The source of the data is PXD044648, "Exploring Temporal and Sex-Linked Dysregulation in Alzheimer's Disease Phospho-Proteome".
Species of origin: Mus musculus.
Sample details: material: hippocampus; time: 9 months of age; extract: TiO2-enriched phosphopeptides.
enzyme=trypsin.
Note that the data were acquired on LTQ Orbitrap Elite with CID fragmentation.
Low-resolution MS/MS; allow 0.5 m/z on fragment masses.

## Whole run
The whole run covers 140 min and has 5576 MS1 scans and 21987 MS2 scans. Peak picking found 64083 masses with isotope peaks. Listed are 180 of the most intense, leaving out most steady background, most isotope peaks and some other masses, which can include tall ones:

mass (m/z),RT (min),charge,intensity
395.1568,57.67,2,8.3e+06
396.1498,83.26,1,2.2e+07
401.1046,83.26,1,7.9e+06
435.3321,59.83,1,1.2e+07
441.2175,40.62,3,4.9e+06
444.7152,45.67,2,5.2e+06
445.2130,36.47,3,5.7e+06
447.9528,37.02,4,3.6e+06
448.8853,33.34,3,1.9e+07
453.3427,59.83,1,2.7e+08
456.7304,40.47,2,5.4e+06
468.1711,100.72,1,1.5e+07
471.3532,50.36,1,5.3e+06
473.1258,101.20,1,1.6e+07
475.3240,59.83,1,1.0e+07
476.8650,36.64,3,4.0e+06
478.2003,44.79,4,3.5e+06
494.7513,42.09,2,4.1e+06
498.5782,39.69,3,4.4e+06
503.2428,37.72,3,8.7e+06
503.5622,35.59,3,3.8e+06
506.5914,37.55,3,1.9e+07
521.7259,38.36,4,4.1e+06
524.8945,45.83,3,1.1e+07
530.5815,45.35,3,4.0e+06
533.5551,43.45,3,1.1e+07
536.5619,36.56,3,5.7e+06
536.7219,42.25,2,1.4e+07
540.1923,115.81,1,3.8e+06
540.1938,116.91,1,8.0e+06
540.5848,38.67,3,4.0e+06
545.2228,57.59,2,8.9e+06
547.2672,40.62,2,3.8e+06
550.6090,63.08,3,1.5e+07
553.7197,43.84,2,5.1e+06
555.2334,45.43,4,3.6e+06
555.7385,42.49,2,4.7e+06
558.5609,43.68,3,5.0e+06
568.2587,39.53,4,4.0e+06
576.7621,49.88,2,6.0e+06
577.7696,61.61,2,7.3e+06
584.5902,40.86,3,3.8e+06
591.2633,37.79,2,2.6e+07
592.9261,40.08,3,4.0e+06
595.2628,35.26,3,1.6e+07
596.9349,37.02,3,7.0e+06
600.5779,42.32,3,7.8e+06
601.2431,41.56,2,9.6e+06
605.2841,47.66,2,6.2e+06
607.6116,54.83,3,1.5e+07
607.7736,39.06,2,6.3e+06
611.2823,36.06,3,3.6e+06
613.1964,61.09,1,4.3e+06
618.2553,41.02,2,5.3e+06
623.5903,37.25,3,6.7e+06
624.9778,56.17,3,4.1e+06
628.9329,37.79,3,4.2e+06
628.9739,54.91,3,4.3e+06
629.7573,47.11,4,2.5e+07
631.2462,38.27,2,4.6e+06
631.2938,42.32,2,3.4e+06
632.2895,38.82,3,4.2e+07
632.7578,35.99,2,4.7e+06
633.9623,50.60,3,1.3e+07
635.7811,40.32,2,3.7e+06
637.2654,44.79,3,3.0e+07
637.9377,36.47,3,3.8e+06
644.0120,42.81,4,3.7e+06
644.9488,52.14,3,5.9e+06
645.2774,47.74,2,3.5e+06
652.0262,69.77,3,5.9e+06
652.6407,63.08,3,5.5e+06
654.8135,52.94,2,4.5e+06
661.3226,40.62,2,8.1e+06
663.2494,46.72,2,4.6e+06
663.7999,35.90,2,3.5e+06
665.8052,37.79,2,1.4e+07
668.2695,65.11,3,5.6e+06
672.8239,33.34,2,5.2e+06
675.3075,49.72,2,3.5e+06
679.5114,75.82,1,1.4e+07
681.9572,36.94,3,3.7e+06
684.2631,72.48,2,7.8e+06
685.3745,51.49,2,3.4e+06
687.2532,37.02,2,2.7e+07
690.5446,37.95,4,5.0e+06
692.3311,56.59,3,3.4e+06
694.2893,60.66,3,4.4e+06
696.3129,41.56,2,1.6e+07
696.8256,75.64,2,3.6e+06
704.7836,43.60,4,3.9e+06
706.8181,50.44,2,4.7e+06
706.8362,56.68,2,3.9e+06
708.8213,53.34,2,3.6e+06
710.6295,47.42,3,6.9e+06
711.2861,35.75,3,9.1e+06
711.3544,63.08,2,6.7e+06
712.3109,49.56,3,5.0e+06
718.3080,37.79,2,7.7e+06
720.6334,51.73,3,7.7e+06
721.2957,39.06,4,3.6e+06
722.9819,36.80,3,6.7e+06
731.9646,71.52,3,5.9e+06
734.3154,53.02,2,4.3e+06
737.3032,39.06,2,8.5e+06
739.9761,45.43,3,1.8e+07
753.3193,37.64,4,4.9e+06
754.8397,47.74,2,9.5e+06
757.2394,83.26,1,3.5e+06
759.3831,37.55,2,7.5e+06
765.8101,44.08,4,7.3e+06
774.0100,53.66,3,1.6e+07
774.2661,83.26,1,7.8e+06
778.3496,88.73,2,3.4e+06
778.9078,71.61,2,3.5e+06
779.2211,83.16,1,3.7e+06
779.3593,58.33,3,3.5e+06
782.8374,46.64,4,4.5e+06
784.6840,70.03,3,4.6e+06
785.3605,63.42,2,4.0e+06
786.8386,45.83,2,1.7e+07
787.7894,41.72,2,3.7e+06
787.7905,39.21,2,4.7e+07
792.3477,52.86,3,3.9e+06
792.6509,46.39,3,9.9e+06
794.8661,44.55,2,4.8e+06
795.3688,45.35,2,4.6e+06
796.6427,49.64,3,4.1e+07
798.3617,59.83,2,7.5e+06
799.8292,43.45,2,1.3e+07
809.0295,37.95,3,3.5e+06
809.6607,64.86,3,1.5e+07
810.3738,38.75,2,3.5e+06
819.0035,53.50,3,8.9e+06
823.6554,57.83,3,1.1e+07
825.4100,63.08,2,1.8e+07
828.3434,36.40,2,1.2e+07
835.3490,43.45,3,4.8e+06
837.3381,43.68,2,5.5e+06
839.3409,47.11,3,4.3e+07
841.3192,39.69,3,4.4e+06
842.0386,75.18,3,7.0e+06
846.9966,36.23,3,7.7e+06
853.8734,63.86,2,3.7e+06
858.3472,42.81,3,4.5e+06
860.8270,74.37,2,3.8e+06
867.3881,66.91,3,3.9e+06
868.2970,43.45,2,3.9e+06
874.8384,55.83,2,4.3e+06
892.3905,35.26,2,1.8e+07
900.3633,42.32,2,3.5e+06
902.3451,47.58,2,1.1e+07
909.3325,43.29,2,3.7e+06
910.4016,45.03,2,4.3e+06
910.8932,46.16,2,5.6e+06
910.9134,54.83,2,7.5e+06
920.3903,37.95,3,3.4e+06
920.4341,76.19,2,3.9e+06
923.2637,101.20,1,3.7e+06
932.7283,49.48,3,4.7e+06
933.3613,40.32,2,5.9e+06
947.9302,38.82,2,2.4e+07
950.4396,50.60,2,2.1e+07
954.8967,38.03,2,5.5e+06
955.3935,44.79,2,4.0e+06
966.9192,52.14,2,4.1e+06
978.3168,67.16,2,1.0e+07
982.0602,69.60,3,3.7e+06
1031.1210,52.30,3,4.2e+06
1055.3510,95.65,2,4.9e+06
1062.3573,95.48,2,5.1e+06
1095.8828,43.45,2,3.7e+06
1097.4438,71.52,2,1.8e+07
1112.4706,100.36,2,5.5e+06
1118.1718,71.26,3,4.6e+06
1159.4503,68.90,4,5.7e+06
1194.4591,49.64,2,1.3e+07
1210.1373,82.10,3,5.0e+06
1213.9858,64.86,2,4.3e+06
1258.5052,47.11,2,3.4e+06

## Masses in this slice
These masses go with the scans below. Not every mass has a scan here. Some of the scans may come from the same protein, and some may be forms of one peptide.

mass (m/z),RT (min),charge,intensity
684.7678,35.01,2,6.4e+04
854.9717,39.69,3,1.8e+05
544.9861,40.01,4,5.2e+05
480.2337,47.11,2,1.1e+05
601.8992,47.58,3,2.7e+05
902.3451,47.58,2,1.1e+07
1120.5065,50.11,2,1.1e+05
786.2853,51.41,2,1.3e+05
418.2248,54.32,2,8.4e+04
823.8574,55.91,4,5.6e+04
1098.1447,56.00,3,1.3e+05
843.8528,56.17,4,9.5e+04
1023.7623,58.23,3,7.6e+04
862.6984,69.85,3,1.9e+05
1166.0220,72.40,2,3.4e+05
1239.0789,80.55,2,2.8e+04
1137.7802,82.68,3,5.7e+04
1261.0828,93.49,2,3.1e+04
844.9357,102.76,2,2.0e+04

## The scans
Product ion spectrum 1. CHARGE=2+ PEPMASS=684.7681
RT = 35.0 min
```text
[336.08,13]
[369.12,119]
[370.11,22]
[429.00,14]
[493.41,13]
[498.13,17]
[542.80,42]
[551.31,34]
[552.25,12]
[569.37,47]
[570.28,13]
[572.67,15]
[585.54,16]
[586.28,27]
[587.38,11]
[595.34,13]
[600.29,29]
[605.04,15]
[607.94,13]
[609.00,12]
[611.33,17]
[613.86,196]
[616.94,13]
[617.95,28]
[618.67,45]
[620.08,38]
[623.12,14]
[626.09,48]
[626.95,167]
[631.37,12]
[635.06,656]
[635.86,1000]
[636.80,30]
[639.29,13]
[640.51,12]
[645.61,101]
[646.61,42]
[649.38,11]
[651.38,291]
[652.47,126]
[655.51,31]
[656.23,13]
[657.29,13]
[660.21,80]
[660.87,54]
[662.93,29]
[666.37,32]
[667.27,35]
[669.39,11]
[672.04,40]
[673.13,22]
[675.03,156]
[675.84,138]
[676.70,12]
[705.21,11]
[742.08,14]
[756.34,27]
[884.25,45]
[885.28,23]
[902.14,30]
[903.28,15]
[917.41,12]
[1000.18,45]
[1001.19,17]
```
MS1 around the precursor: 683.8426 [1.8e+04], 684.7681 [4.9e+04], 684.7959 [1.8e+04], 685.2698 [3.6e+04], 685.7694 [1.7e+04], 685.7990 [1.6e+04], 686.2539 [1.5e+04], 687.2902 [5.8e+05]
Hits:
1. TS[+79.9663]QSEEEEPPR	low
2. TSQS[+79.9663]EEEEPPR	very low
3. T[+79.9663]SQSEEEEPPR	very low
The doubt is over which residue is modified.
Source protein: [F-actin]-monooxygenase MICAL3 (Mical3, Q8CJ19)
Ions assigned, taking the likeliest candidate:
```text
[336.08,13] [unknown]
[369.12,119] [y3 or a3]
[370.11,22] [unknown]
[429.00,14] [unknown]
[493.41,13] [unknown]
[498.13,17] [unknown]
[542.80,42] [unknown]
[551.31,34] [unknown]
[552.25,12] [unknown]
[569.37,47] [unknown]
[570.28,13] [unknown]
[572.67,15] [unknown]
[585.54,16] [unknown]
[586.28,27] [unknown]
[587.38,11] [unknown]
[595.34,13] [unknown]
[600.29,29] [unknown]
[605.04,15] [unknown]
[607.94,13] [unknown]
[609.00,12] [unknown]
[611.33,17] [unknown]
[613.86,196] [unknown]
[616.94,13] [unknown]
[617.95,28] [unknown]
[618.67,45] [unknown]
[620.08,38] [unknown]
[623.12,14] [unknown]
[626.09,48] [unknown]
[626.95,167] [y5]
[631.37,12] [unknown]
[635.06,656] [unknown]
[635.86,1000] [precursor-H3PO4^2]
[636.80,30] [unknown]
[639.29,13] [unknown]
[640.51,12] [unknown]
[645.61,101] [unknown]
[646.61,42] [unknown]
[649.38,11] [unknown]
[651.38,291] [unknown]
[652.47,126] [unknown]
[655.51,31] [unknown]
[656.23,13] [unknown]
[657.29,13] [unknown]
[660.21,80] [unknown]
[660.87,54] [unknown]
[662.93,29] [unknown]
[666.37,32] [unknown]
[667.27,35] [unknown]
[669.39,11] [unknown]
[672.04,40] [unknown]
[673.13,22] [unknown]
[675.03,156] [unknown]
[675.84,138] [unknown]
[676.70,12] [unknown]
[705.21,11] [unknown]
[742.08,14] [unknown]
[756.34,27] [y6]
[884.25,45] [unknown]
[885.28,23] [unknown]
[902.14,30] [b8-H3PO4]
[903.28,15] [b8-H3PO4 13C]
[917.41,12] [unknown]
[1000.18,45] [b8]
[1001.19,17] [b8 13C]
```

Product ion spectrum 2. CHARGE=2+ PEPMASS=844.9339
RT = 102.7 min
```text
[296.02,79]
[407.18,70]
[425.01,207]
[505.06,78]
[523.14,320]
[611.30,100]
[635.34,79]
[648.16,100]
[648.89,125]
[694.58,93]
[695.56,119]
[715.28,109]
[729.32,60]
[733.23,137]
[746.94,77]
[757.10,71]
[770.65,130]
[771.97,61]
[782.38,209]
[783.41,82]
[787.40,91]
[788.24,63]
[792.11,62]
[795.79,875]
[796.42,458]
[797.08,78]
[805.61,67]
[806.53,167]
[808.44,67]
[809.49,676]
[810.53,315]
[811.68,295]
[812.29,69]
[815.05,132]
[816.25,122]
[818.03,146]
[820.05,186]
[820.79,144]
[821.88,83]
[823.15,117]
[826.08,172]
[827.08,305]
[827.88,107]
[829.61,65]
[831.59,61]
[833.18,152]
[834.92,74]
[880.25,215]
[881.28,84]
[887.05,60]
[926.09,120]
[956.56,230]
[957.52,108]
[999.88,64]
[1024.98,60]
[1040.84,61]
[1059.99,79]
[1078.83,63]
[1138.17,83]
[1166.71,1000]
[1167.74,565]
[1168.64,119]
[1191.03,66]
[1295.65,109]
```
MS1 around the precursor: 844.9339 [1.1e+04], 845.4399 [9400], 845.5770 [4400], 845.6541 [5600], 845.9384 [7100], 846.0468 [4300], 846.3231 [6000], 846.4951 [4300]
Hits:
1. S[+79.9663]PEEPLFPTPLLLR	high
Source protein: [F-actin]-monooxygenase MICAL3 (Mical3, Q8CJ19)
Ions assigned:
```text
[296.02,79] [b3-H3PO4]
[407.18,70] [unknown]
[425.01,207] [b4-H3PO4]
[505.06,78] [b4-H2O]
[523.14,320] [b4]
[611.30,100] [y5]
[635.34,79] [b6-H3PO4]
[648.16,100] [unknown]
[648.89,125] [y11^2]
[694.58,93] [unknown]
[695.56,119] [unknown]
[715.28,109] [b6-H2O]
[729.32,60] [unknown]
[733.23,137] [b6]
[746.94,77] [unknown]
[757.10,71] [unknown]
[770.65,130] [unknown]
[771.97,61] [unknown]
[782.38,209] [b7-H3PO4]
[783.41,82] [b7-H3PO4 13C]
[787.40,91] [unknown]
[788.24,63] [unknown]
[792.11,62] [unknown]
[795.79,875] [precursor-H3PO4^2]
[796.42,458] [unknown]
[797.08,78] [unknown]
[805.61,67] [unknown]
[806.53,167] [unknown]
[808.44,67] [unknown]
[809.49,676] [y7]
[810.53,315] [y7 13C]
[811.68,295] [unknown]
[812.29,69] [unknown]
[815.05,132] [unknown]
[816.25,122] [unknown]
[818.03,146] [unknown]
[820.05,186] [unknown]
[820.79,144] [unknown]
[821.88,83] [unknown]
[823.15,117] [unknown]
[826.08,172] [unknown]
[827.08,305] [unknown]
[827.88,107] [unknown]
[829.61,65] [unknown]
[831.59,61] [unknown]
[833.18,152] [unknown]
[834.92,74] [unknown]
[880.25,215] [b7]
[881.28,84] [b7 13C]
[887.05,60] [unknown]
[926.09,120] [unknown]
[956.56,230] [y8]
[957.52,108] [y8 13C]
[999.88,64] [unknown]
[1024.98,60] [unknown]
[1040.84,61] [unknown]
[1059.99,79] [unknown]
[1078.83,63] [unknown]
[1138.17,83] [unknown]
[1166.71,1000] [y10]
[1167.74,565] [y10 13C]
[1168.64,119] [unknown]
[1191.03,66] [unknown]
[1295.65,109] [y11]
```

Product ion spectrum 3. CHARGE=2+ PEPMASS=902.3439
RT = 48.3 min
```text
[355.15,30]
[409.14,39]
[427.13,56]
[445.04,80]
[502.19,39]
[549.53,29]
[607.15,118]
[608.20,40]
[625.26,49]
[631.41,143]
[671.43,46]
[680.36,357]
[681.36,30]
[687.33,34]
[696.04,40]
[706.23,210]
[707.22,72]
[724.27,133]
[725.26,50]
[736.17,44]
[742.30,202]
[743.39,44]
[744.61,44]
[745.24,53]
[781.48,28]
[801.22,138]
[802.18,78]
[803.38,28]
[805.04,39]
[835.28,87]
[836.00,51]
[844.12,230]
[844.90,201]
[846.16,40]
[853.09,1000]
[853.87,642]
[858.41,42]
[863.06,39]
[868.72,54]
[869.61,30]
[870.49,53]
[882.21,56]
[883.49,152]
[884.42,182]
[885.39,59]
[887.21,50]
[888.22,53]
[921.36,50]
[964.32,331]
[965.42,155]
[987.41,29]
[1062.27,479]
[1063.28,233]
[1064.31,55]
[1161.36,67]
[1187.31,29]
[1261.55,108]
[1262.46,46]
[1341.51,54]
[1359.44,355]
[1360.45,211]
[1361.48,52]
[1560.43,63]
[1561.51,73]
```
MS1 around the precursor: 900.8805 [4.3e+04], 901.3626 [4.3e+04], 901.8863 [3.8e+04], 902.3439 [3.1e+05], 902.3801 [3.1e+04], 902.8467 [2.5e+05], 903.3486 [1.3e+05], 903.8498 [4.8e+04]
Hits:
1. EGEEPTVYS[+79.9663]DDEEPK	very high
Source protein: Membrane-associated progesterone receptor component 1 (Pgrmc1, O55022)
Ions assigned:
```text
[355.15,30] [y3-H2O]
[409.14,39] [unknown]
[427.13,56] [b4-H2O]
[445.04,80] [b4]
[502.19,39] [y4]
[549.53,29] [unknown]
[607.15,118] [unknown]
[608.20,40] [unknown]
[625.26,49] [b6-H2O]
[631.41,143] [y11-H3PO4^2]
[671.43,46] [unknown]
[680.36,357] [y11^2]
[681.36,30] [unknown]
[687.33,34] [unknown]
[696.04,40] [unknown]
[706.23,210] [unknown]
[707.22,72] [unknown]
[724.27,133] [b7-H2O]
[725.26,50] [b7-H2O 13C]
[736.17,44] [unknown]
[742.30,202] [b7]
[743.39,44] [b7 13C]
[744.61,44] [unknown]
[745.24,53] [unknown]
[781.48,28] [unknown]
[801.22,138] [y7-H3PO4]
[802.18,78] [y7-H3PO4 13C]
[803.38,28] [unknown]
[805.04,39] [unknown]
[835.28,87] [unknown]
[836.00,51] [unknown]
[844.12,230] [unknown]
[844.90,201] [unknown]
[846.16,40] [unknown]
[853.09,1000] [precursor-H3PO4^2]
[853.87,642] [unknown]
[858.41,42] [unknown]
[863.06,39] [unknown]
[868.72,54] [unknown]
[869.61,30] [unknown]
[870.49,53] [unknown]
[882.21,56] [y7-NH3]
[883.49,152] [unknown]
[884.42,182] [unknown]
[885.39,59] [unknown]
[887.21,50] [b8-H2O]
[888.22,53] [unknown]
[921.36,50] [unknown]
[964.32,331] [y8-H3PO4]
[965.42,155] [y8-H3PO4 13C]
[987.41,29] [unknown]
[1062.27,479] [y8]
[1063.28,233] [unknown]
[1064.31,55] [unknown]
[1161.36,67] [y9]
[1187.31,29] [b10]
[1261.55,108] [y11-H3PO4]
[1262.46,46] [unknown]
[1341.51,54] [y11-H2O]
[1359.44,355] [y11]
[1360.45,211] [y11 13C]
[1361.48,52] [unknown]
[1560.43,63] [b13]
[1561.51,73] [b13 13C]
```

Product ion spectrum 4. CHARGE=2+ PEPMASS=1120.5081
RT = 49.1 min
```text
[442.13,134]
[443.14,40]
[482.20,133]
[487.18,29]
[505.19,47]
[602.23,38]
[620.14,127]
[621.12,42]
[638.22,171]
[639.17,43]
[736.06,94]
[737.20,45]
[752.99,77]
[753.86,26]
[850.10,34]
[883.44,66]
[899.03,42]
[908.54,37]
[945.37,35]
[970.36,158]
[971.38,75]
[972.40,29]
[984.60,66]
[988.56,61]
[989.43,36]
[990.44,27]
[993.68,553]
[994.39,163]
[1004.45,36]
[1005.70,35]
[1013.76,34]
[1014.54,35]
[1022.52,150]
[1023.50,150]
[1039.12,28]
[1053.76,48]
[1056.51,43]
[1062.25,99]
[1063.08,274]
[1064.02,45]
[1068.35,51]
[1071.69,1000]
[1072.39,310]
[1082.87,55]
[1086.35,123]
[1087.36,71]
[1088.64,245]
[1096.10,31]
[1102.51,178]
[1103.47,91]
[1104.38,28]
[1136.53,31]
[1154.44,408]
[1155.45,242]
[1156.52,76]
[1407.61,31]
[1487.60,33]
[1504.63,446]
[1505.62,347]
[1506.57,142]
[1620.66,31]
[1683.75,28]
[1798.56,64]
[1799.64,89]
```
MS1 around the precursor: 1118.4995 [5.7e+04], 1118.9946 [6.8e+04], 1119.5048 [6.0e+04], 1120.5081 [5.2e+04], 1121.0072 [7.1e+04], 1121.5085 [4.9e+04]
Hits:
1. SS[+79.9663]PPATDPGPVPSSPSQEPPTK	moderate
2. S[+79.9663]SPPATDPGPVPSSPSQEPPTK	very low
The doubt is over which residue is modified.
Source protein: UBX domain-containing protein 1 (Ubxn1, Q922Y1)
Ions assigned, taking the likeliest candidate:
```text
[442.13,134] [y4]
[443.14,40] [y4 13C]
[482.20,133] [unknown]
[487.18,29] [unknown]
[505.19,47] [unknown]
[602.23,38] [unknown]
[620.14,127] [unknown]
[621.12,42] [b6]
[638.22,171] [b7-H3PO4]
[639.17,43] [b7-H3PO4 13C]
[736.06,94] [b7]
[737.20,45] [b7 13C]
[752.99,77] [y15^2]
[753.86,26] [unknown]
[850.10,34] [unknown]
[883.44,66] [y8]
[899.03,42] [unknown]
[908.54,37] [unknown]
[945.37,35] [unknown]
[970.36,158] [y9]
[971.38,75] [y9 13C]
[972.40,29] [unknown]
[984.60,66] [unknown]
[988.56,61] [unknown]
[989.43,36] [unknown]
[990.44,27] [unknown]
[993.68,553] [y20^2]
[994.39,163] [unknown]
[1004.45,36] [unknown]
[1005.70,35] [unknown]
[1013.76,34] [unknown]
[1014.54,35] [unknown]
[1022.52,150] [unknown]
[1023.50,150] [unknown]
[1039.12,28] [unknown]
[1053.76,48] [unknown]
[1056.51,43] [unknown]
[1062.25,99] [unknown]
[1063.08,274] [unknown]
[1064.02,45] [unknown]
[1068.35,51] [b11-H2O]
[1071.69,1000] [precursor-H3PO4^2]
[1072.39,310] [unknown]
[1082.87,55] [unknown]
[1086.35,123] [b11]
[1087.36,71] [b11 13C]
[1088.64,245] [unknown]
[1096.10,31] [unknown]
[1102.51,178] [unknown]
[1103.47,91] [unknown]
[1104.38,28] [unknown]
[1136.53,31] [y11-H2O]
[1154.44,408] [y11]
[1155.45,242] [y11 13C]
[1156.52,76] [unknown]
[1407.61,31] [y14]
[1487.60,33] [y15-NH3]
[1504.63,446] [y15]
[1505.62,347] [y15 13C]
[1506.57,142] [unknown]
[1620.66,31] [unknown]
[1683.75,28] [unknown]
[1798.56,64] [b18]
[1799.64,89] [b18 13C]
```

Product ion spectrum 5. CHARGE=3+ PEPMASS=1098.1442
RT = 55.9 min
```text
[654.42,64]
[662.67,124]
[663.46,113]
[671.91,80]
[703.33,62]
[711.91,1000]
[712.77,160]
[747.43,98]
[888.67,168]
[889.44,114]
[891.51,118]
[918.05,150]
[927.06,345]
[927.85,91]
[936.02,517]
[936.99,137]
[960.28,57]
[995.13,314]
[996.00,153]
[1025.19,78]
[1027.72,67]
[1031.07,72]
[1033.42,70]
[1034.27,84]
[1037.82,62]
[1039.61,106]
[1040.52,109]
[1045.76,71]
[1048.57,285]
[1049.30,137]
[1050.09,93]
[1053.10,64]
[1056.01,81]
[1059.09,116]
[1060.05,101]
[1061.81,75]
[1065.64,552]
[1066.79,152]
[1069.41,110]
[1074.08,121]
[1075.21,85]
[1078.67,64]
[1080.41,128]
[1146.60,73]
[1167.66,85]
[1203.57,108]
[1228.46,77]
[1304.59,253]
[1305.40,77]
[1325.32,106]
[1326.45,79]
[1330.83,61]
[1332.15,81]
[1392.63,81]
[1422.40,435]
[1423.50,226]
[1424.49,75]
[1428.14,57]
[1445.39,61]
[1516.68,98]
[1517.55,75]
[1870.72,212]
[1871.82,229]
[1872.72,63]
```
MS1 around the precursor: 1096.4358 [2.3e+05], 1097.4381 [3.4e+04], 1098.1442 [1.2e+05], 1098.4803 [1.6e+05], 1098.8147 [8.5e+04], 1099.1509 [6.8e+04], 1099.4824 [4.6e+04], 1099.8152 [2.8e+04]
Hits:
1. SSTEARPGTSTAGTPDGPEAPPGPDAS[+79.9663]PDASFGK	high
Source protein: Membrane-associated phosphatidylinositol transfer protein 1 (Pitpnm1, O35954)
Ions assigned:
```text
[654.42,64] [unknown]
[662.67,124] [y14-H3PO4^2]
[663.46,113] [unknown]
[671.91,80] [unknown]
[703.33,62] [y7-H2O]
[711.91,1000] [y14^2]
[712.77,160] [unknown]
[747.43,98] [y15^2]
[888.67,168] [y18^2]
[889.44,114] [unknown]
[891.51,118] [b19-H2O^2]
[918.05,150] [unknown]
[927.06,345] [b20-H2O^2]
[927.85,91] [unknown]
[936.02,517] [b20^2]
[936.99,137] [unknown]
[960.28,57] [unknown]
[995.13,314] [y20^2]
[996.00,153] [unknown]
[1025.19,78] [y22-H3PO4^2]
[1027.72,67] [unknown]
[1031.07,72] [unknown]
[1033.42,70] [b22^2]
[1034.27,84] [unknown]
[1037.82,62] [unknown]
[1039.61,106] [unknown]
[1040.52,109] [unknown]
[1045.76,71] [y21^2]
[1048.57,285] [unknown]
[1049.30,137] [unknown]
[1050.09,93] [unknown]
[1053.10,64] [unknown]
[1056.01,81] [unknown]
[1059.09,116] [unknown]
[1060.05,101] [unknown]
[1061.81,75] [b23^2]
[1065.64,552] [precursor-H3PO4^3]
[1066.79,152] [unknown]
[1069.41,110] [y33^3]
[1074.08,121] [y22^2 or y10]
[1075.21,85] [unknown]
[1078.67,64] [unknown]
[1080.41,128] [unknown]
[1146.60,73] [b12]
[1167.66,85] [b25^2]
[1203.57,108] [y25^2 or b13]
[1228.46,77] [y12]
[1304.59,253] [b14]
[1305.40,77] [b14 13C]
[1325.32,106] [y13]
[1326.45,79] [y13 13C]
[1330.83,61] [y28^2]
[1332.15,81] [unknown]
[1392.63,81] [b29^2]
[1422.40,435] [y14]
[1423.50,226] [y14 13C]
[1424.49,75] [unknown]
[1428.14,57] [b30^2]
[1445.39,61] [unknown]
[1516.68,98] [b16]
[1517.55,75] [b16 13C]
[1870.72,212] [b20]
[1871.82,229] [b20 13C]
[1872.72,63] [unknown]
```

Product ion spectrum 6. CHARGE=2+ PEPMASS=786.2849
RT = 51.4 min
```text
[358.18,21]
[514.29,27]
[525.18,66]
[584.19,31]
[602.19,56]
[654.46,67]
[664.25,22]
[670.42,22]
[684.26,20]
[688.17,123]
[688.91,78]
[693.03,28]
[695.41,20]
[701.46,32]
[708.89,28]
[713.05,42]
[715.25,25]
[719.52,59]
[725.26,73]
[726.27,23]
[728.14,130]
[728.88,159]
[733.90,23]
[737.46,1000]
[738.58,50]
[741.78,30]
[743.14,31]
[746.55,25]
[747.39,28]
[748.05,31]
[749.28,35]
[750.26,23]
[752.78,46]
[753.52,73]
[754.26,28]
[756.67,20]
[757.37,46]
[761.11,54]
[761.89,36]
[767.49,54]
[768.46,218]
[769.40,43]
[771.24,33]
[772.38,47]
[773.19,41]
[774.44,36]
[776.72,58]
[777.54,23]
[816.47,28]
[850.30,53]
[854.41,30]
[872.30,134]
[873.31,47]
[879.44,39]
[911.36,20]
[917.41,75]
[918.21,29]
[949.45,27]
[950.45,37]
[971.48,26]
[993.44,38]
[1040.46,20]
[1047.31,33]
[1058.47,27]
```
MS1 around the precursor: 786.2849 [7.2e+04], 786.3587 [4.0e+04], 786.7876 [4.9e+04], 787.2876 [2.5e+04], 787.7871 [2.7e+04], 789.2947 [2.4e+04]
Hits:
1. DS[+79.9663]GSSSVFAES[+79.9663]PGGK	low
2. DSGS[+79.9663]SSVFAES[+79.9663]PGGK	very low
3. DSGSS[+79.9663]SVFAES[+79.9663]PGGK	very low
The doubt is over which residue is modified.
Source protein: SRC kinase signaling inhibitor 1 (Srcin1, Q9QWI6)
Ions assigned, taking the likeliest candidate:
```text
[358.18,21] [y4]
[514.29,27] [unknown]
[525.18,66] [y5]
[584.19,31] [unknown]
[602.19,56] [b7-H3PO4]
[654.46,67] [unknown]
[664.25,22] [unknown]
[670.42,22] [unknown]
[684.26,20] [unknown]
[688.17,123] [unknown]
[688.91,78] [unknown]
[693.03,28] [unknown]
[695.41,20] [unknown]
[701.46,32] [unknown]
[708.89,28] [unknown]
[713.05,42] [unknown]
[715.25,25] [unknown]
[719.52,59] [unknown]
[725.26,73] [y7]
[726.27,23] [y7 13C]
[728.14,130] [unknown]
[728.88,159] [y14^2]
[733.90,23] [unknown]
[737.46,1000] [precursor-H3PO4^2]
[738.58,50] [unknown]
[741.78,30] [unknown]
[743.14,31] [unknown]
[746.55,25] [unknown]
[747.39,28] [unknown]
[748.05,31] [unknown]
[749.28,35] [b8-H3PO4]
[750.26,23] [unknown]
[752.78,46] [unknown]
[753.52,73] [unknown]
[754.26,28] [unknown]
[756.67,20] [unknown]
[757.37,46] [unknown]
[761.11,54] [unknown]
[761.89,36] [unknown]
[767.49,54] [unknown]
[768.46,218] [unknown]
[769.40,43] [unknown]
[771.24,33] [unknown]
[772.38,47] [unknown]
[773.19,41] [unknown]
[774.44,36] [y8-H3PO4]
[776.72,58] [unknown]
[777.54,23] [unknown]
[816.47,28] [unknown]
[850.30,53] [unknown]
[854.41,30] [y8-H2O]
[872.30,134] [y8]
[873.31,47] [unknown]
[879.44,39] [unknown]
[911.36,20] [unknown]
[917.41,75] [unknown]
[918.21,29] [unknown]
[949.45,27] [b10-H3PO4]
[950.45,37] [unknown]
[971.48,26] [y9]
[993.44,38] [unknown]
[1040.46,20] [y10-H2O]
[1047.31,33] [b10]
[1058.47,27] [y10]
```

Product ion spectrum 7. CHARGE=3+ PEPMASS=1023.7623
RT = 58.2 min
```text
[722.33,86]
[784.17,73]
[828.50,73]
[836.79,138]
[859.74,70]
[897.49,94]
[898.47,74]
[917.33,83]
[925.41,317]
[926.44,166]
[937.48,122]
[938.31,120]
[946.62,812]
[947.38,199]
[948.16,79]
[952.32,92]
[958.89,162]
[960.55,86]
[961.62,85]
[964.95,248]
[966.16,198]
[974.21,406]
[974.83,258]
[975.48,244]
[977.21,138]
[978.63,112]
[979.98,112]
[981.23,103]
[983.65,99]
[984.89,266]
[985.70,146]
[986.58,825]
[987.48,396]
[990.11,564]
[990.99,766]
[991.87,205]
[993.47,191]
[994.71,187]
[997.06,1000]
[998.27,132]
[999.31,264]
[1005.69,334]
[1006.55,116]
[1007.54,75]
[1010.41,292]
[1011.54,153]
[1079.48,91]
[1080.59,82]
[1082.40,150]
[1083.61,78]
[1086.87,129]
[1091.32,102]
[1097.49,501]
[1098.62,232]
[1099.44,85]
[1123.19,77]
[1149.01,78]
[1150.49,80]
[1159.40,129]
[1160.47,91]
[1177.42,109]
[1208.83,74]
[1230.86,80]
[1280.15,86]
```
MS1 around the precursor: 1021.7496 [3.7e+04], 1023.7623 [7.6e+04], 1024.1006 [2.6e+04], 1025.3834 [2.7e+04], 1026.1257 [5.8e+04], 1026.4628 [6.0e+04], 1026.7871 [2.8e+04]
Hits: unknown

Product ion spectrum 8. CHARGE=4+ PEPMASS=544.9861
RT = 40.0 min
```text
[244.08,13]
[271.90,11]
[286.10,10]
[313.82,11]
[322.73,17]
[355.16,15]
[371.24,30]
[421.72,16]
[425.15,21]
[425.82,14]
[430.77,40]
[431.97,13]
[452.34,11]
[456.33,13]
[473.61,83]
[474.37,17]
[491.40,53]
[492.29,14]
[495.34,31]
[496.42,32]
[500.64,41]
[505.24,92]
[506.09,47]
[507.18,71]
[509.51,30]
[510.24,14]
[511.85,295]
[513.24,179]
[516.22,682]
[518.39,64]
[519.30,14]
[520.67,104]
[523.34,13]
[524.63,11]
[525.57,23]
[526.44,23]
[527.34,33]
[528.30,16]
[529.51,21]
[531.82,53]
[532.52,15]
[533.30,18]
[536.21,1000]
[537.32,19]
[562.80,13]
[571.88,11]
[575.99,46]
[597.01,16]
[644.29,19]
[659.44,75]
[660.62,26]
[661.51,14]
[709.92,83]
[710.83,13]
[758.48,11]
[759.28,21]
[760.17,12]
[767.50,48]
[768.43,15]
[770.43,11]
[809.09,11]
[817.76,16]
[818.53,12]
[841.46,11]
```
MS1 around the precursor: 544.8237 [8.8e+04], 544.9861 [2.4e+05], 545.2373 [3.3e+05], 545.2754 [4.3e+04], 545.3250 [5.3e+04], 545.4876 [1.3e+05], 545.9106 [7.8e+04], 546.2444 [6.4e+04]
Hits:
1. REEQTDTSDGESVT[+79.9663]HHIR	low
2. REEQTDTSDGES[+79.9663]VTHHIR	very low
3. REEQTDTS[+79.9663]DGESVTHHIR	very low
4. REEQTDT[+79.9663]SDGESVTHHIR	very low
The doubt is over which residue is modified.
Source protein: Guanine nucleotide-binding protein-like 1 (Gnl1, P36916)
Ions assigned, taking the likeliest candidate:
```text
[244.08,13] [unknown]
[271.90,11] [unknown]
[286.10,10] [unknown]
[313.82,11] [unknown]
[322.73,17] [unknown]
[355.16,15] [unknown]
[371.24,30] [unknown]
[421.72,16] [unknown]
[425.15,21] [y3]
[425.82,14] [unknown]
[430.77,40] [b7^2]
[431.97,13] [unknown]
[452.34,11] [unknown]
[456.33,13] [unknown]
[473.61,83] [y12^3]
[474.37,17] [unknown]
[491.40,53] [unknown]
[492.29,14] [unknown]
[495.34,31] [unknown]
[496.42,32] [unknown]
[500.64,41] [unknown]
[505.24,92] [unknown]
[506.09,47] [unknown]
[507.18,71] [unknown]
[509.51,30] [y9-H3PO4^2]
[510.24,14] [unknown]
[511.85,295] [y13^3]
[513.24,179] [y14-H3PO4^3]
[516.22,682] [unknown]
[518.39,64] [unknown]
[519.30,14] [unknown]
[520.67,104] [precursor-H3PO4^4]
[523.34,13] [unknown]
[524.63,11] [unknown]
[525.57,23] [unknown]
[526.44,23] [unknown]
[527.34,33] [unknown]
[528.30,16] [unknown]
[529.51,21] [unknown]
[531.82,53] [b9^2]
[532.52,15] [unknown]
[533.30,18] [unknown]
[536.21,1000] [unknown]
[537.32,19] [unknown]
[562.80,13] [unknown]
[571.88,11] [unknown]
[575.99,46] [unknown]
[597.01,16] [unknown]
[644.29,19] [unknown]
[659.44,75] [unknown]
[660.62,26] [unknown]
[661.51,14] [unknown]
[709.92,83] [y12^2]
[710.83,13] [unknown]
[758.48,11] [unknown]
[759.28,21] [unknown]
[760.17,12] [unknown]
[767.50,48] [y13^2]
[768.43,15] [unknown]
[770.43,11] [unknown]
[809.09,11] [unknown]
[817.76,16] [unknown]
[818.53,12] [unknown]
[841.46,11] [unknown]
```

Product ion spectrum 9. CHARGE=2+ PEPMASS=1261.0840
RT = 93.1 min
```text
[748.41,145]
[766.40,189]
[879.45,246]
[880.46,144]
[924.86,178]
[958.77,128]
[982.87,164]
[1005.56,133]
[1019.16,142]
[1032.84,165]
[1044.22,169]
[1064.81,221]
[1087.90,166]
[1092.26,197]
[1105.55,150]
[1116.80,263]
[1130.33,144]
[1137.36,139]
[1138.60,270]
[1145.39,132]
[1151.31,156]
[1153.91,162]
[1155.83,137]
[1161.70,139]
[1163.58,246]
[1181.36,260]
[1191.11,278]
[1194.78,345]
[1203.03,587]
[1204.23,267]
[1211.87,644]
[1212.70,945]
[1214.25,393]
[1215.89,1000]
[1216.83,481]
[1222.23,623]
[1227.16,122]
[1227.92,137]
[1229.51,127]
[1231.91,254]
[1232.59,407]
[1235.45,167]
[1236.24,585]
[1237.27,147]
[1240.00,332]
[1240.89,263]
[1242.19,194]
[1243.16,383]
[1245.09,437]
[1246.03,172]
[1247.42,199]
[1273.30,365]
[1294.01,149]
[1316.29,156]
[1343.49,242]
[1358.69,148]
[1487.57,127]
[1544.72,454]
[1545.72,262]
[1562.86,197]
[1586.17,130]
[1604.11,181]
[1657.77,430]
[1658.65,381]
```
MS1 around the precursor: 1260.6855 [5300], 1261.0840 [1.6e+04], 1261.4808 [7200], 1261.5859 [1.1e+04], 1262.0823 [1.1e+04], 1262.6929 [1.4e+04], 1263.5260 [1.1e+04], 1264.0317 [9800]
Hits:
1. T[+79.9663]PEELTILGETQEEEDEILPR	low
Source protein: H(+)/Cl(-) exchange transporter 6 (Clcn6, O35454), if the peptide is right
Ions assigned:
```text
[748.41,145] [unknown]
[766.40,189] [b7-H3PO4]
[879.45,246] [b8-H3PO4]
[880.46,144] [b8-H3PO4 13C]
[924.86,178] [unknown]
[958.77,128] [unknown]
[982.87,164] [unknown]
[1005.56,133] [unknown]
[1019.16,142] [unknown]
[1032.84,165] [unknown]
[1044.22,169] [unknown]
[1064.81,221] [unknown]
[1087.90,166] [unknown]
[1092.26,197] [unknown]
[1105.55,150] [unknown]
[1116.80,263] [unknown]
[1130.33,144] [unknown]
[1137.36,139] [unknown]
[1138.60,270] [unknown]
[1145.39,132] [b10-H2O]
[1151.31,156] [unknown]
[1153.91,162] [unknown]
[1155.83,137] [unknown]
[1161.70,139] [unknown]
[1163.58,246] [b10]
[1181.36,260] [unknown]
[1191.11,278] [unknown]
[1194.78,345] [unknown]
[1203.03,587] [unknown]
[1204.23,267] [unknown]
[1211.87,644] [precursor-H3PO4^2]
[1212.70,945] [unknown]
[1214.25,393] [unknown]
[1215.89,1000] [unknown]
[1216.83,481] [unknown]
[1222.23,623] [unknown]
[1227.16,122] [unknown]
[1227.92,137] [unknown]
[1229.51,127] [unknown]
[1231.91,254] [unknown]
[1232.59,407] [unknown]
[1235.45,167] [unknown]
[1236.24,585] [unknown]
[1237.27,147] [unknown]
[1240.00,332] [unknown]
[1240.89,263] [unknown]
[1242.19,194] [unknown]
[1243.16,383] [unknown]
[1245.09,437] [unknown]
[1246.03,172] [unknown]
[1247.42,199] [unknown]
[1273.30,365] [unknown]
[1294.01,149] [unknown]
[1316.29,156] [unknown]
[1343.49,242] [unknown]
[1358.69,148] [y11]
[1487.57,127] [y12]
[1544.72,454] [y13]
[1545.72,262] [y13 13C]
[1562.86,197] [unknown]
[1586.17,130] [unknown]
[1604.11,181] [unknown]
[1657.77,430] [y14]
[1658.65,381] [y14 13C]
```

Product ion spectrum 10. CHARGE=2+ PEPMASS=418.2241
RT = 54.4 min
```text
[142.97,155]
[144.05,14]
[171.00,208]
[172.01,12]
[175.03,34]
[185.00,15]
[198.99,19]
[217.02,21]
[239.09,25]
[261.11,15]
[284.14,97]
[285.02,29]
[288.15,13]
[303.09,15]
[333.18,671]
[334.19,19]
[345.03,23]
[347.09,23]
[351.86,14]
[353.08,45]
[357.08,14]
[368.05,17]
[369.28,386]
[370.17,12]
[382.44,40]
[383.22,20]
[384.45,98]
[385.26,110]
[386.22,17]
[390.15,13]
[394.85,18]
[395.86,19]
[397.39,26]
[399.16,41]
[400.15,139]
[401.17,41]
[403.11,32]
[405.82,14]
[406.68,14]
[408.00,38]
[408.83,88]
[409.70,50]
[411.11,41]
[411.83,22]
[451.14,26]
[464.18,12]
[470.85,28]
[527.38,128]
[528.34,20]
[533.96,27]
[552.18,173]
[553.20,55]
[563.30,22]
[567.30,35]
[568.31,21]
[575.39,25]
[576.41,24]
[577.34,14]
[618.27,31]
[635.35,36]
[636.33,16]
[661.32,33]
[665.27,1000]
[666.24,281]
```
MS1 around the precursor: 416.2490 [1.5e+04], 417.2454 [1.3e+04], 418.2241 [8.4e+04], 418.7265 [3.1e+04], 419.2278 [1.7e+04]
Hits:
1. AVLS[+79.9663]PIR	very high
Source protein: [F-actin]-monooxygenase MICAL3 (Mical3, Q8CJ19)
Ions assigned:
```text
[142.97,155] [a2]
[144.05,14] [unknown]
[171.00,208] [b2]
[172.01,12] [unknown]
[175.03,34] [y1]
[185.00,15] [unknown]
[198.99,19] [unknown]
[217.02,21] [unknown]
[239.09,25] [unknown]
[261.11,15] [unknown]
[284.14,97] [b3]
[285.02,29] [unknown]
[288.15,13] [unknown]
[303.09,15] [unknown]
[333.18,671] [y5^2]
[334.19,19] [unknown]
[345.03,23] [unknown]
[347.09,23] [unknown]
[351.86,14] [unknown]
[353.08,45] [b4-H3PO4]
[357.08,14] [unknown]
[368.05,17] [unknown]
[369.28,386] [precursor-H3PO4^2]
[370.17,12] [unknown]
[382.44,40] [unknown]
[383.22,20] [unknown]
[384.45,98] [unknown]
[385.26,110] [y3]
[386.22,17] [y3 13C]
[390.15,13] [unknown]
[394.85,18] [unknown]
[395.86,19] [unknown]
[397.39,26] [unknown]
[399.16,41] [unknown]
[400.15,139] [unknown]
[401.17,41] [unknown]
[403.11,32] [unknown]
[405.82,14] [unknown]
[406.68,14] [unknown]
[408.00,38] [unknown]
[408.83,88] [unknown]
[409.70,50] [unknown]
[411.11,41] [unknown]
[411.83,22] [unknown]
[451.14,26] [b4]
[464.18,12] [unknown]
[470.85,28] [unknown]
[527.38,128] [unknown]
[528.34,20] [unknown]
[533.96,27] [unknown]
[552.18,173] [y4]
[553.20,55] [y4 13C]
[563.30,22] [b6-H3PO4]
[567.30,35] [y5-H3PO4]
[568.31,21] [unknown]
[575.39,25] [unknown]
[576.41,24] [unknown]
[577.34,14] [unknown]
[618.27,31] [unknown]
[635.35,36] [unknown]
[636.33,16] [unknown]
[661.32,33] [b6]
[665.27,1000] [y5]
[666.24,281] [y5 13C]
```

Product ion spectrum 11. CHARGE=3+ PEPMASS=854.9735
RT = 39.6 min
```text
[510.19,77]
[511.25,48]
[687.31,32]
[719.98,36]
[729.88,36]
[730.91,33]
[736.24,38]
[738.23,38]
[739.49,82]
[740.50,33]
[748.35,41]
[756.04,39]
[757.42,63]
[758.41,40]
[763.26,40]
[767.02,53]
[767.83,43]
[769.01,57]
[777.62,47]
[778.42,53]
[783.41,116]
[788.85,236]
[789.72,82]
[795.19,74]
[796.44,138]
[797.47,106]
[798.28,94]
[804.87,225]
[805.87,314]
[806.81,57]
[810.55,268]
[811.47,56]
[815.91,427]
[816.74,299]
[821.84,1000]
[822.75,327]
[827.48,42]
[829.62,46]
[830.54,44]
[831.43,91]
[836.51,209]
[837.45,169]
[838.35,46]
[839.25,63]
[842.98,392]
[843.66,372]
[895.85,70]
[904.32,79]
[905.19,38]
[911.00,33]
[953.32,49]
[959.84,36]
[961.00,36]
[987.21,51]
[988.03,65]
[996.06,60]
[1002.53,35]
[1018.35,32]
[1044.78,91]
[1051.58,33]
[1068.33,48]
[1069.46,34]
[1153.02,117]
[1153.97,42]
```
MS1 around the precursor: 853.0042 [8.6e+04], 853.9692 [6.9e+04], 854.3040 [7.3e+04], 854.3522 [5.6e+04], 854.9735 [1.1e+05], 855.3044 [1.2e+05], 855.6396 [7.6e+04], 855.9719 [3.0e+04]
Hits:
1. EESEDDQNHS[+79.9663]DEDNTEVS[+79.9663]PVK	moderate
2. EES[+79.9663]EDDQNHSDEDNTEVS[+79.9663]PVK	very low
The doubt is over which residue is modified.
Source protein: Ras-specific guanine nucleotide-releasing factor 1 (Rasgrf1, P27671)
Ions assigned, taking the likeliest candidate:
```text
[510.19,77] [y4]
[511.25,48] [unknown]
[687.31,32] [unknown]
[719.98,36] [unknown]
[729.88,36] [unknown]
[730.91,33] [unknown]
[736.24,38] [unknown]
[738.23,38] [y6]
[739.49,82] [unknown]
[740.50,33] [unknown]
[748.35,41] [unknown]
[756.04,39] [unknown]
[757.42,63] [unknown]
[758.41,40] [unknown]
[763.26,40] [unknown]
[767.02,53] [unknown]
[767.83,43] [unknown]
[769.01,57] [unknown]
[777.62,47] [unknown]
[778.42,53] [unknown]
[783.41,116] [unknown]
[788.85,236] [unknown]
[789.72,82] [unknown]
[795.19,74] [unknown]
[796.44,138] [unknown]
[797.47,106] [unknown]
[798.28,94] [unknown]
[804.87,225] [unknown]
[805.87,314] [b13^2]
[806.81,57] [unknown]
[810.55,268] [unknown]
[811.47,56] [unknown]
[815.91,427] [unknown]
[816.74,299] [unknown]
[821.84,1000] [unknown]
[822.75,327] [unknown]
[827.48,42] [unknown]
[829.62,46] [unknown]
[830.54,44] [unknown]
[831.43,91] [unknown]
[836.51,209] [unknown]
[837.45,169] [unknown]
[838.35,46] [unknown]
[839.25,63] [y7]
[842.98,392] [unknown]
[843.66,372] [unknown]
[895.85,70] [unknown]
[904.32,79] [unknown]
[905.19,38] [unknown]
[911.00,33] [unknown]
[953.32,49] [y8]
[959.84,36] [unknown]
[961.00,36] [unknown]
[987.21,51] [unknown]
[988.03,65] [unknown]
[996.06,60] [unknown]
[1002.53,35] [unknown]
[1018.35,32] [unknown]
[1044.78,91] [y17^2]
[1051.58,33] [unknown]
[1068.33,48] [y9]
[1069.46,34] [y9 13C]
[1153.02,117] [y19^2]
[1153.97,42] [unknown]
```

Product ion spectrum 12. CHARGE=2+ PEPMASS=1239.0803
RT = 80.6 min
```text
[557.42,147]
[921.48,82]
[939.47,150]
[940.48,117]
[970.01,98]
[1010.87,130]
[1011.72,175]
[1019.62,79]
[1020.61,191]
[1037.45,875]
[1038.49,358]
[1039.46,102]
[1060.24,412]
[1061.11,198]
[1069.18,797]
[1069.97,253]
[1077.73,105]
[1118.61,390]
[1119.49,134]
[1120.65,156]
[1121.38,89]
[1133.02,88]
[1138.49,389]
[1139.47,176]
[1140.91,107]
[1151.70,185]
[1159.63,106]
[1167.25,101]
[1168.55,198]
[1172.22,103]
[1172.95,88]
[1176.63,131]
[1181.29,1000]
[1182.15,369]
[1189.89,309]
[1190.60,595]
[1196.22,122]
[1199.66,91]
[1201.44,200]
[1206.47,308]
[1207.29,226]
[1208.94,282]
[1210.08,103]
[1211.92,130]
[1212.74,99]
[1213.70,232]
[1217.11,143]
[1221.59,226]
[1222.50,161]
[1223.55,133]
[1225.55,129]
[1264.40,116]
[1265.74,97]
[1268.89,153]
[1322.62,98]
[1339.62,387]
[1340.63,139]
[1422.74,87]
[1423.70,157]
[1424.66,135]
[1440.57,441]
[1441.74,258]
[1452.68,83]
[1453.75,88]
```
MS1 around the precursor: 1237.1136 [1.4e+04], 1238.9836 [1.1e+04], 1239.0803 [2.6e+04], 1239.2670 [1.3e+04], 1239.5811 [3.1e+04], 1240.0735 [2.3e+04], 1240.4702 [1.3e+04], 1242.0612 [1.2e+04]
Hits:
1. LQVPTPEEMSNLTPESS[+79.9663]PELAK	moderate
2. LQVPTPEEMSNLTPES[+79.9663]SPELAK	very low
The doubt is over which residue is modified.
Source protein: BR serine/threonine kinase 2 (Brsk2, G3UWV4)
Ions assigned, taking the likeliest candidate:
```text
[557.42,147] [y5]
[921.48,82] [unknown]
[939.47,150] [y9-H3PO4]
[940.48,117] [unknown]
[970.01,98] [y17^2]
[1010.87,130] [unknown]
[1011.72,175] [unknown]
[1019.62,79] [y9-H2O]
[1020.61,191] [unknown]
[1037.45,875] [y9]
[1038.49,358] [y9 13C]
[1039.46,102] [unknown]
[1060.24,412] [unknown]
[1061.11,198] [unknown]
[1069.18,797] [y19^2]
[1069.97,253] [unknown]
[1077.73,105] [unknown]
[1118.61,390] [y20^2]
[1119.49,134] [unknown]
[1120.65,156] [unknown]
[1121.38,89] [y10-NH3]
[1133.02,88] [unknown]
[1138.49,389] [y10]
[1139.47,176] [y10 13C]
[1140.91,107] [unknown]
[1151.70,185] [unknown]
[1159.63,106] [unknown]
[1167.25,101] [unknown]
[1168.55,198] [unknown]
[1172.22,103] [unknown]
[1172.95,88] [unknown]
[1176.63,131] [unknown]
[1181.29,1000] [unknown]
[1182.15,369] [unknown]
[1189.89,309] [precursor-H3PO4^2]
[1190.60,595] [unknown]
[1196.22,122] [unknown]
[1199.66,91] [unknown]
[1201.44,200] [unknown]
[1206.47,308] [unknown]
[1207.29,226] [unknown]
[1208.94,282] [unknown]
[1210.08,103] [unknown]
[1211.92,130] [unknown]
[1212.74,99] [unknown]
[1213.70,232] [unknown]
[1217.11,143] [unknown]
[1221.59,226] [unknown]
[1222.50,161] [unknown]
[1223.55,133] [unknown]
[1225.55,129] [unknown]
[1264.40,116] [unknown]
[1265.74,97] [unknown]
[1268.89,153] [unknown]
[1322.62,98] [b12-NH3]
[1339.62,387] [b12]
[1340.63,139] [b12 13C]
[1422.74,87] [b13-H2O]
[1423.70,157] [b13-NH3]
[1424.66,135] [b13-NH3 13C]
[1440.57,441] [b13]
[1441.74,258] [b13 13C]
[1452.68,83] [y13]
[1453.75,88] [y13 13C]
```

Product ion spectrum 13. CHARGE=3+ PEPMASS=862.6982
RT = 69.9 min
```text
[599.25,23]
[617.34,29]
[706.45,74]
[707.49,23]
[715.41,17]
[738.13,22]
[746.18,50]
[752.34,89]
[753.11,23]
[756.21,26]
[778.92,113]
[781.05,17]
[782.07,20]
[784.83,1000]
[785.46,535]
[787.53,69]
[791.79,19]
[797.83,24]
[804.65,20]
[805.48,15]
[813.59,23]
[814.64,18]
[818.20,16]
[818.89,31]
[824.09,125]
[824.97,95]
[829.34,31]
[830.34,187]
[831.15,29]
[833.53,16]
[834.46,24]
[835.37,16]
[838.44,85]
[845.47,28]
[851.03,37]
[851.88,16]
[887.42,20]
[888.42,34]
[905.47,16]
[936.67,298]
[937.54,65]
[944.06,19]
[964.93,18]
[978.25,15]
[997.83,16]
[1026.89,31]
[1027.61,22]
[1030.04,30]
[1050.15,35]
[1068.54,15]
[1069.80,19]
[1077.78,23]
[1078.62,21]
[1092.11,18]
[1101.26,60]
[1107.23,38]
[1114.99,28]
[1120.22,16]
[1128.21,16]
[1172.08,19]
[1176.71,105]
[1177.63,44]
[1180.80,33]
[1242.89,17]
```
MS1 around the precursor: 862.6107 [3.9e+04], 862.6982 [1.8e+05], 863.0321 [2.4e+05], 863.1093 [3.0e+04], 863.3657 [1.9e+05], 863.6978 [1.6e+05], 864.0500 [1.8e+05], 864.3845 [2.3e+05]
Hits:
1. YAPTTT[+79.9663]PS[+79.9663]PEDGFEVQPLHPDK	moderate
2. YAPT[+79.9663]TTPS[+79.9663]PEDGFEVQPLHPDK	very low
3. YAPTT[+79.9663]TPS[+79.9663]PEDGFEVQPLHPDK	very low
The doubt is over which residue is modified.
Source protein: Sodium- and chloride-dependent glycine transporter 1 (Slc6a9, P28571)
Ions assigned, taking the likeliest candidate:
```text
[599.25,23] [unknown]
[617.34,29] [b6-H3PO4]
[706.45,74] [y6]
[707.49,23] [y6 13C]
[715.41,17] [unknown]
[738.13,22] [unknown]
[746.18,50] [unknown]
[752.34,89] [y19^3 or y20-H3PO4^3]
[753.11,23] [unknown]
[756.21,26] [unknown]
[778.92,113] [unknown]
[781.05,17] [unknown]
[782.07,20] [unknown]
[784.83,1000] [y20^3]
[785.46,535] [unknown]
[787.53,69] [unknown]
[791.79,19] [unknown]
[797.83,24] [unknown]
[804.65,20] [y14^2]
[805.48,15] [unknown]
[813.59,23] [unknown]
[814.64,18] [unknown]
[818.20,16] [unknown]
[818.89,31] [unknown]
[824.09,125] [unknown]
[824.97,95] [unknown]
[829.34,31] [unknown]
[830.34,187] [precursor-H3PO4^3]
[831.15,29] [unknown]
[833.53,16] [unknown]
[834.46,24] [y7]
[835.37,16] [y7 13C]
[838.44,85] [unknown]
[845.47,28] [unknown]
[851.03,37] [unknown]
[851.88,16] [unknown]
[887.42,20] [unknown]
[888.42,34] [unknown]
[905.47,16] [unknown]
[936.67,298] [y16^2]
[937.54,65] [unknown]
[944.06,19] [unknown]
[964.93,18] [unknown]
[978.25,15] [unknown]
[997.83,16] [unknown]
[1026.89,31] [y17^2]
[1027.61,22] [unknown]
[1030.04,30] [unknown]
[1050.15,35] [unknown]
[1068.54,15] [unknown]
[1069.80,19] [unknown]
[1077.78,23] [unknown]
[1078.62,21] [unknown]
[1092.11,18] [unknown]
[1101.26,60] [unknown]
[1107.23,38] [unknown]
[1114.99,28] [unknown]
[1120.22,16] [unknown]
[1128.21,16] [unknown]
[1172.08,19] [unknown]
[1176.71,105] [y20^2]
[1177.63,44] [unknown]
[1180.80,33] [unknown]
[1242.89,17] [unknown]
```

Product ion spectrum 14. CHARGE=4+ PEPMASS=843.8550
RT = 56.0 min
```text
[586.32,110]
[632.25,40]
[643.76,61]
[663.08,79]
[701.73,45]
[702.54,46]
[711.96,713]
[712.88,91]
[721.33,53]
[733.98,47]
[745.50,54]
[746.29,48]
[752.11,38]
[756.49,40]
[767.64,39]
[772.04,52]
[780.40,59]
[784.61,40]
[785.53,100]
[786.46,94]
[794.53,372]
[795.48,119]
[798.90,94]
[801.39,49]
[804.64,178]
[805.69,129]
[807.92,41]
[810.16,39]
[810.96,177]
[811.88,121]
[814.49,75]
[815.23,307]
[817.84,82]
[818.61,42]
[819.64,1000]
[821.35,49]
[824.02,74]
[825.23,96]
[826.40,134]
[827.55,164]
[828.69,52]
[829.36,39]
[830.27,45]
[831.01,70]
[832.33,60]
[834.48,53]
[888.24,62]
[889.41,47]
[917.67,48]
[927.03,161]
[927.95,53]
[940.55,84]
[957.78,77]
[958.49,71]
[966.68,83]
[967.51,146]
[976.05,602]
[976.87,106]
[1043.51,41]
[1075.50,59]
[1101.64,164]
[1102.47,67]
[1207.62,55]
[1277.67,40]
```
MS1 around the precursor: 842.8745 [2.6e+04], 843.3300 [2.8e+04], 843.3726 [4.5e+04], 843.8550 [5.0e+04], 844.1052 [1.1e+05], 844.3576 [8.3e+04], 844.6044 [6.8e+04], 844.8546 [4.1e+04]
Hits:
1. SSTEARPGTSTAGT[+79.9663]PDGPEAPPGPDAS[+79.9663]PDASFGK	low
2. SSTEARPGTSTAGT[+79.9663]PDGPEAPPGPDASPDAS[+79.9663]FGK	very low
3. SSTEARPGTS[+79.9663]TAGTPDGPEAPPGPDAS[+79.9663]PDASFGK	very low
4. SSTEARPGT[+79.9663]STAGTPDGPEAPPGPDAS[+79.9663]PDASFGK	very low
The doubt is over which residue is modified.
Source protein: Membrane-associated phosphatidylinositol transfer protein 1 (Pitpnm1, O35954), if the peptide is right
Ions assigned, taking the likeliest candidate:
```text
[586.32,110] [y11^2]
[632.25,40] [b6]
[643.76,61] [b14-H3PO4^2]
[663.08,79] [unknown]
[701.73,45] [unknown]
[702.54,46] [unknown]
[711.96,713] [y14^2]
[712.88,91] [unknown]
[721.33,53] [y7]
[733.98,47] [unknown]
[745.50,54] [unknown]
[746.29,48] [unknown]
[752.11,38] [unknown]
[756.49,40] [unknown]
[767.64,39] [unknown]
[772.04,52] [unknown]
[780.40,59] [unknown]
[784.61,40] [unknown]
[785.53,100] [unknown]
[786.46,94] [unknown]
[794.53,372] [unknown]
[795.48,119] [unknown]
[798.90,94] [b16^2]
[801.39,49] [unknown]
[804.64,178] [unknown]
[805.69,129] [unknown]
[807.92,41] [unknown]
[810.16,39] [unknown]
[810.96,177] [unknown]
[811.88,121] [unknown]
[814.49,75] [unknown]
[815.23,307] [unknown]
[817.84,82] [unknown]
[818.61,42] [unknown]
[819.64,1000] [precursor-H3PO4^4]
[821.35,49] [unknown]
[824.02,74] [unknown]
[825.23,96] [unknown]
[826.40,134] [unknown]
[827.55,164] [b17^2]
[828.69,52] [unknown]
[829.36,39] [unknown]
[830.27,45] [unknown]
[831.01,70] [unknown]
[832.33,60] [unknown]
[834.48,53] [unknown]
[888.24,62] [y8]
[889.41,47] [unknown]
[917.67,48] [unknown]
[927.03,161] [b20-H3PO4^2]
[927.95,53] [unknown]
[940.55,84] [b19^2]
[957.78,77] [unknown]
[958.49,71] [unknown]
[966.68,83] [unknown]
[967.51,146] [unknown]
[976.05,602] [b20^2]
[976.87,106] [unknown]
[1043.51,41] [unknown]
[1075.50,59] [b11]
[1101.64,164] [b23^2]
[1102.47,67] [unknown]
[1207.62,55] [b25^2]
[1277.67,40] [b27-H3PO4^2]
```

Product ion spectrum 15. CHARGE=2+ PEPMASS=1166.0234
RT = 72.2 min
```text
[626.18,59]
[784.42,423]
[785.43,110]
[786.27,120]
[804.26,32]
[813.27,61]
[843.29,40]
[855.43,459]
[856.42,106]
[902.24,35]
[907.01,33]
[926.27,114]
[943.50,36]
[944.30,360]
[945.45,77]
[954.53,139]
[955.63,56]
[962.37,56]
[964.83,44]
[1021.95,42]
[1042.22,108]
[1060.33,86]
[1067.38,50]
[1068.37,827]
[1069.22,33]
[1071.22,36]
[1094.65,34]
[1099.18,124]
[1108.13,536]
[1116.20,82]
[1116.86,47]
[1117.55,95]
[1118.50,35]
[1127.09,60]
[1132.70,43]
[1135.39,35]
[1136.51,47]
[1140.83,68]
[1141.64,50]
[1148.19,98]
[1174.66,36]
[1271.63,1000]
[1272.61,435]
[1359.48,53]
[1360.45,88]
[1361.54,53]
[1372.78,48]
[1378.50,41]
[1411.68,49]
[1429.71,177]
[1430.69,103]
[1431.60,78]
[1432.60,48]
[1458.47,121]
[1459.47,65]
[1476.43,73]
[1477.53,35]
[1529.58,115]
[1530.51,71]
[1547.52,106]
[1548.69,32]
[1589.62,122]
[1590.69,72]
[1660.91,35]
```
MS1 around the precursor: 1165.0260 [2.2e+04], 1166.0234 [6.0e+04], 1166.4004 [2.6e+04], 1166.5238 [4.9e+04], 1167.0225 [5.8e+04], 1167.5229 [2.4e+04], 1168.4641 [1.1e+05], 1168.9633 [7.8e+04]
Hits:
1. GDVMS[+79.9663]TAC[+57.0215]GTPGYVAPEVLAQK	moderate
2. GDVMST[+79.9663]AC[+57.0215]GTPGYVAPEVLAQK	very low
The doubt is over which residue is modified.
Source protein: calcium/calmodulin-dependent protein kinase (Camk1d, Q3UH04)
Ions assigned, taking the likeliest candidate:
```text
[626.18,59] [unknown]
[784.42,423] [y7]
[785.43,110] [y7 13C]
[786.27,120] [unknown]
[804.26,32] [b8-H3PO4]
[813.27,61] [unknown]
[843.29,40] [unknown]
[855.43,459] [y8]
[856.42,106] [y8 13C]
[902.24,35] [b8]
[907.01,33] [unknown]
[926.27,114] [unknown]
[943.50,36] [unknown]
[944.30,360] [unknown]
[945.45,77] [unknown]
[954.53,139] [y9]
[955.63,56] [y9 13C]
[962.37,56] [b10-H3PO4]
[964.83,44] [unknown]
[1021.95,42] [unknown]
[1042.22,108] [b10-H2O]
[1060.33,86] [b10]
[1067.38,50] [unknown]
[1068.37,827] [unknown]
[1069.22,33] [unknown]
[1071.22,36] [unknown]
[1094.65,34] [unknown]
[1099.18,124] [unknown]
[1108.13,536] [unknown]
[1116.20,82] [unknown]
[1116.86,47] [unknown]
[1117.55,95] [y10]
[1118.50,35] [y10 13C]
[1127.09,60] [unknown]
[1132.70,43] [unknown]
[1135.39,35] [unknown]
[1136.51,47] [unknown]
[1140.83,68] [unknown]
[1141.64,50] [unknown]
[1148.19,98] [unknown]
[1174.66,36] [y11]
[1271.63,1000] [y12]
[1272.61,435] [y12 13C]
[1359.48,53] [b13-H2O]
[1360.45,88] [b13-NH3]
[1361.54,53] [b13-NH3 13C]
[1372.78,48] [y13]
[1378.50,41] [b14-H3PO4]
[1411.68,49] [y14-H2O]
[1429.71,177] [y14]
[1430.69,103] [y14 13C]
[1431.60,78] [unknown]
[1432.60,48] [unknown]
[1458.47,121] [b14-H2O]
[1459.47,65] [b14-H2O 13C]
[1476.43,73] [b14]
[1477.53,35] [b14 13C]
[1529.58,115] [b15-H2O]
[1530.51,71] [b15-H2O 13C]
[1547.52,106] [b15]
[1548.69,32] [b15 13C]
[1589.62,122] [y15]
[1590.69,72] [y15 13C]
[1660.91,35] [y16]
```

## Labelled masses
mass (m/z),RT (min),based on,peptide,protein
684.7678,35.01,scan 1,TS[+79.9663]QSEEEEPPR (site uncertain),Mical3
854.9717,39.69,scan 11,EESEDDQNHS[+79.9663]DEDNTEVS[+79.9663]PVK (site uncertain),Rasgrf1
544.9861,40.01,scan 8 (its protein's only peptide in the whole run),REEQTDTSDGESVT[+79.9663]HHIR (site uncertain),Gnl1 (rests on one peptide)
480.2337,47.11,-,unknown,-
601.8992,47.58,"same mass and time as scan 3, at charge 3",EGEEPTVYS[+79.9663]DDEEPK,Pgrmc1
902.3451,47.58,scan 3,EGEEPTVYS[+79.9663]DDEEPK,Pgrmc1
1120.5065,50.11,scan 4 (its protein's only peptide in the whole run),SS[+79.9663]PPATDPGPVPSSPSQEPPTK (site uncertain),Ubxn1 (rests on one peptide)
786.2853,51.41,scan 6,DS[+79.9663]GSSSVFAES[+79.9663]PGGK (site uncertain),Srcin1
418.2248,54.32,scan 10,AVLS[+79.9663]PIR,Mical3
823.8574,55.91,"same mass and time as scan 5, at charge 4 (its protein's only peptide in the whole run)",SSTEARPGTSTAGTPDGPEAPPGPDAS[+79.9663]PDASFGK,Pitpnm1 (rests on one peptide)
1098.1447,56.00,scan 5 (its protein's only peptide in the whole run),SSTEARPGTSTAGTPDGPEAPPGPDAS[+79.9663]PDASFGK,Pitpnm1 (rests on one peptide)
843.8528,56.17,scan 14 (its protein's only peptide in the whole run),SSTEARPGTSTAGT[+79.9663]PDGPEAPPGPDAS[+79.9663]PDASFGK (only a guess),"Pitpnm1, if the peptide is right (rests on one peptide)"
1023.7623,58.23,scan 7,unknown,-
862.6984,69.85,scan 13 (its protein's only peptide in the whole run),YAPTTT[+79.9663]PS[+79.9663]PEDGFEVQPLHPDK (site uncertain),Slc6a9 (rests on one peptide)
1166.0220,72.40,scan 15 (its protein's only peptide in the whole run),GDVMS[+79.9663]TAC[+57.0215]GTPGYVAPEVLAQK (site uncertain),Camk1d (rests on one peptide)
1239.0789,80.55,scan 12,LQVPTPEEMSNLTPESS[+79.9663]PELAK (site uncertain),Brsk2
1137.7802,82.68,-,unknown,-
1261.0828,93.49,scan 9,T[+79.9663]PEELTILGETQEEEDEILPR (uncertain),"Clcn6, if the peptide is right"
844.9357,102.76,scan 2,S[+79.9663]PEEPLFPTPLLLR,Mical3

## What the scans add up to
- Scans 1, 2 and 10: 3 peptides of [F-actin]-monooxygenase MICAL3 (Mical3, Q8CJ19). These scans cover residues 684-694, 1187-1200 and 1213-1219 of its 1993 residues.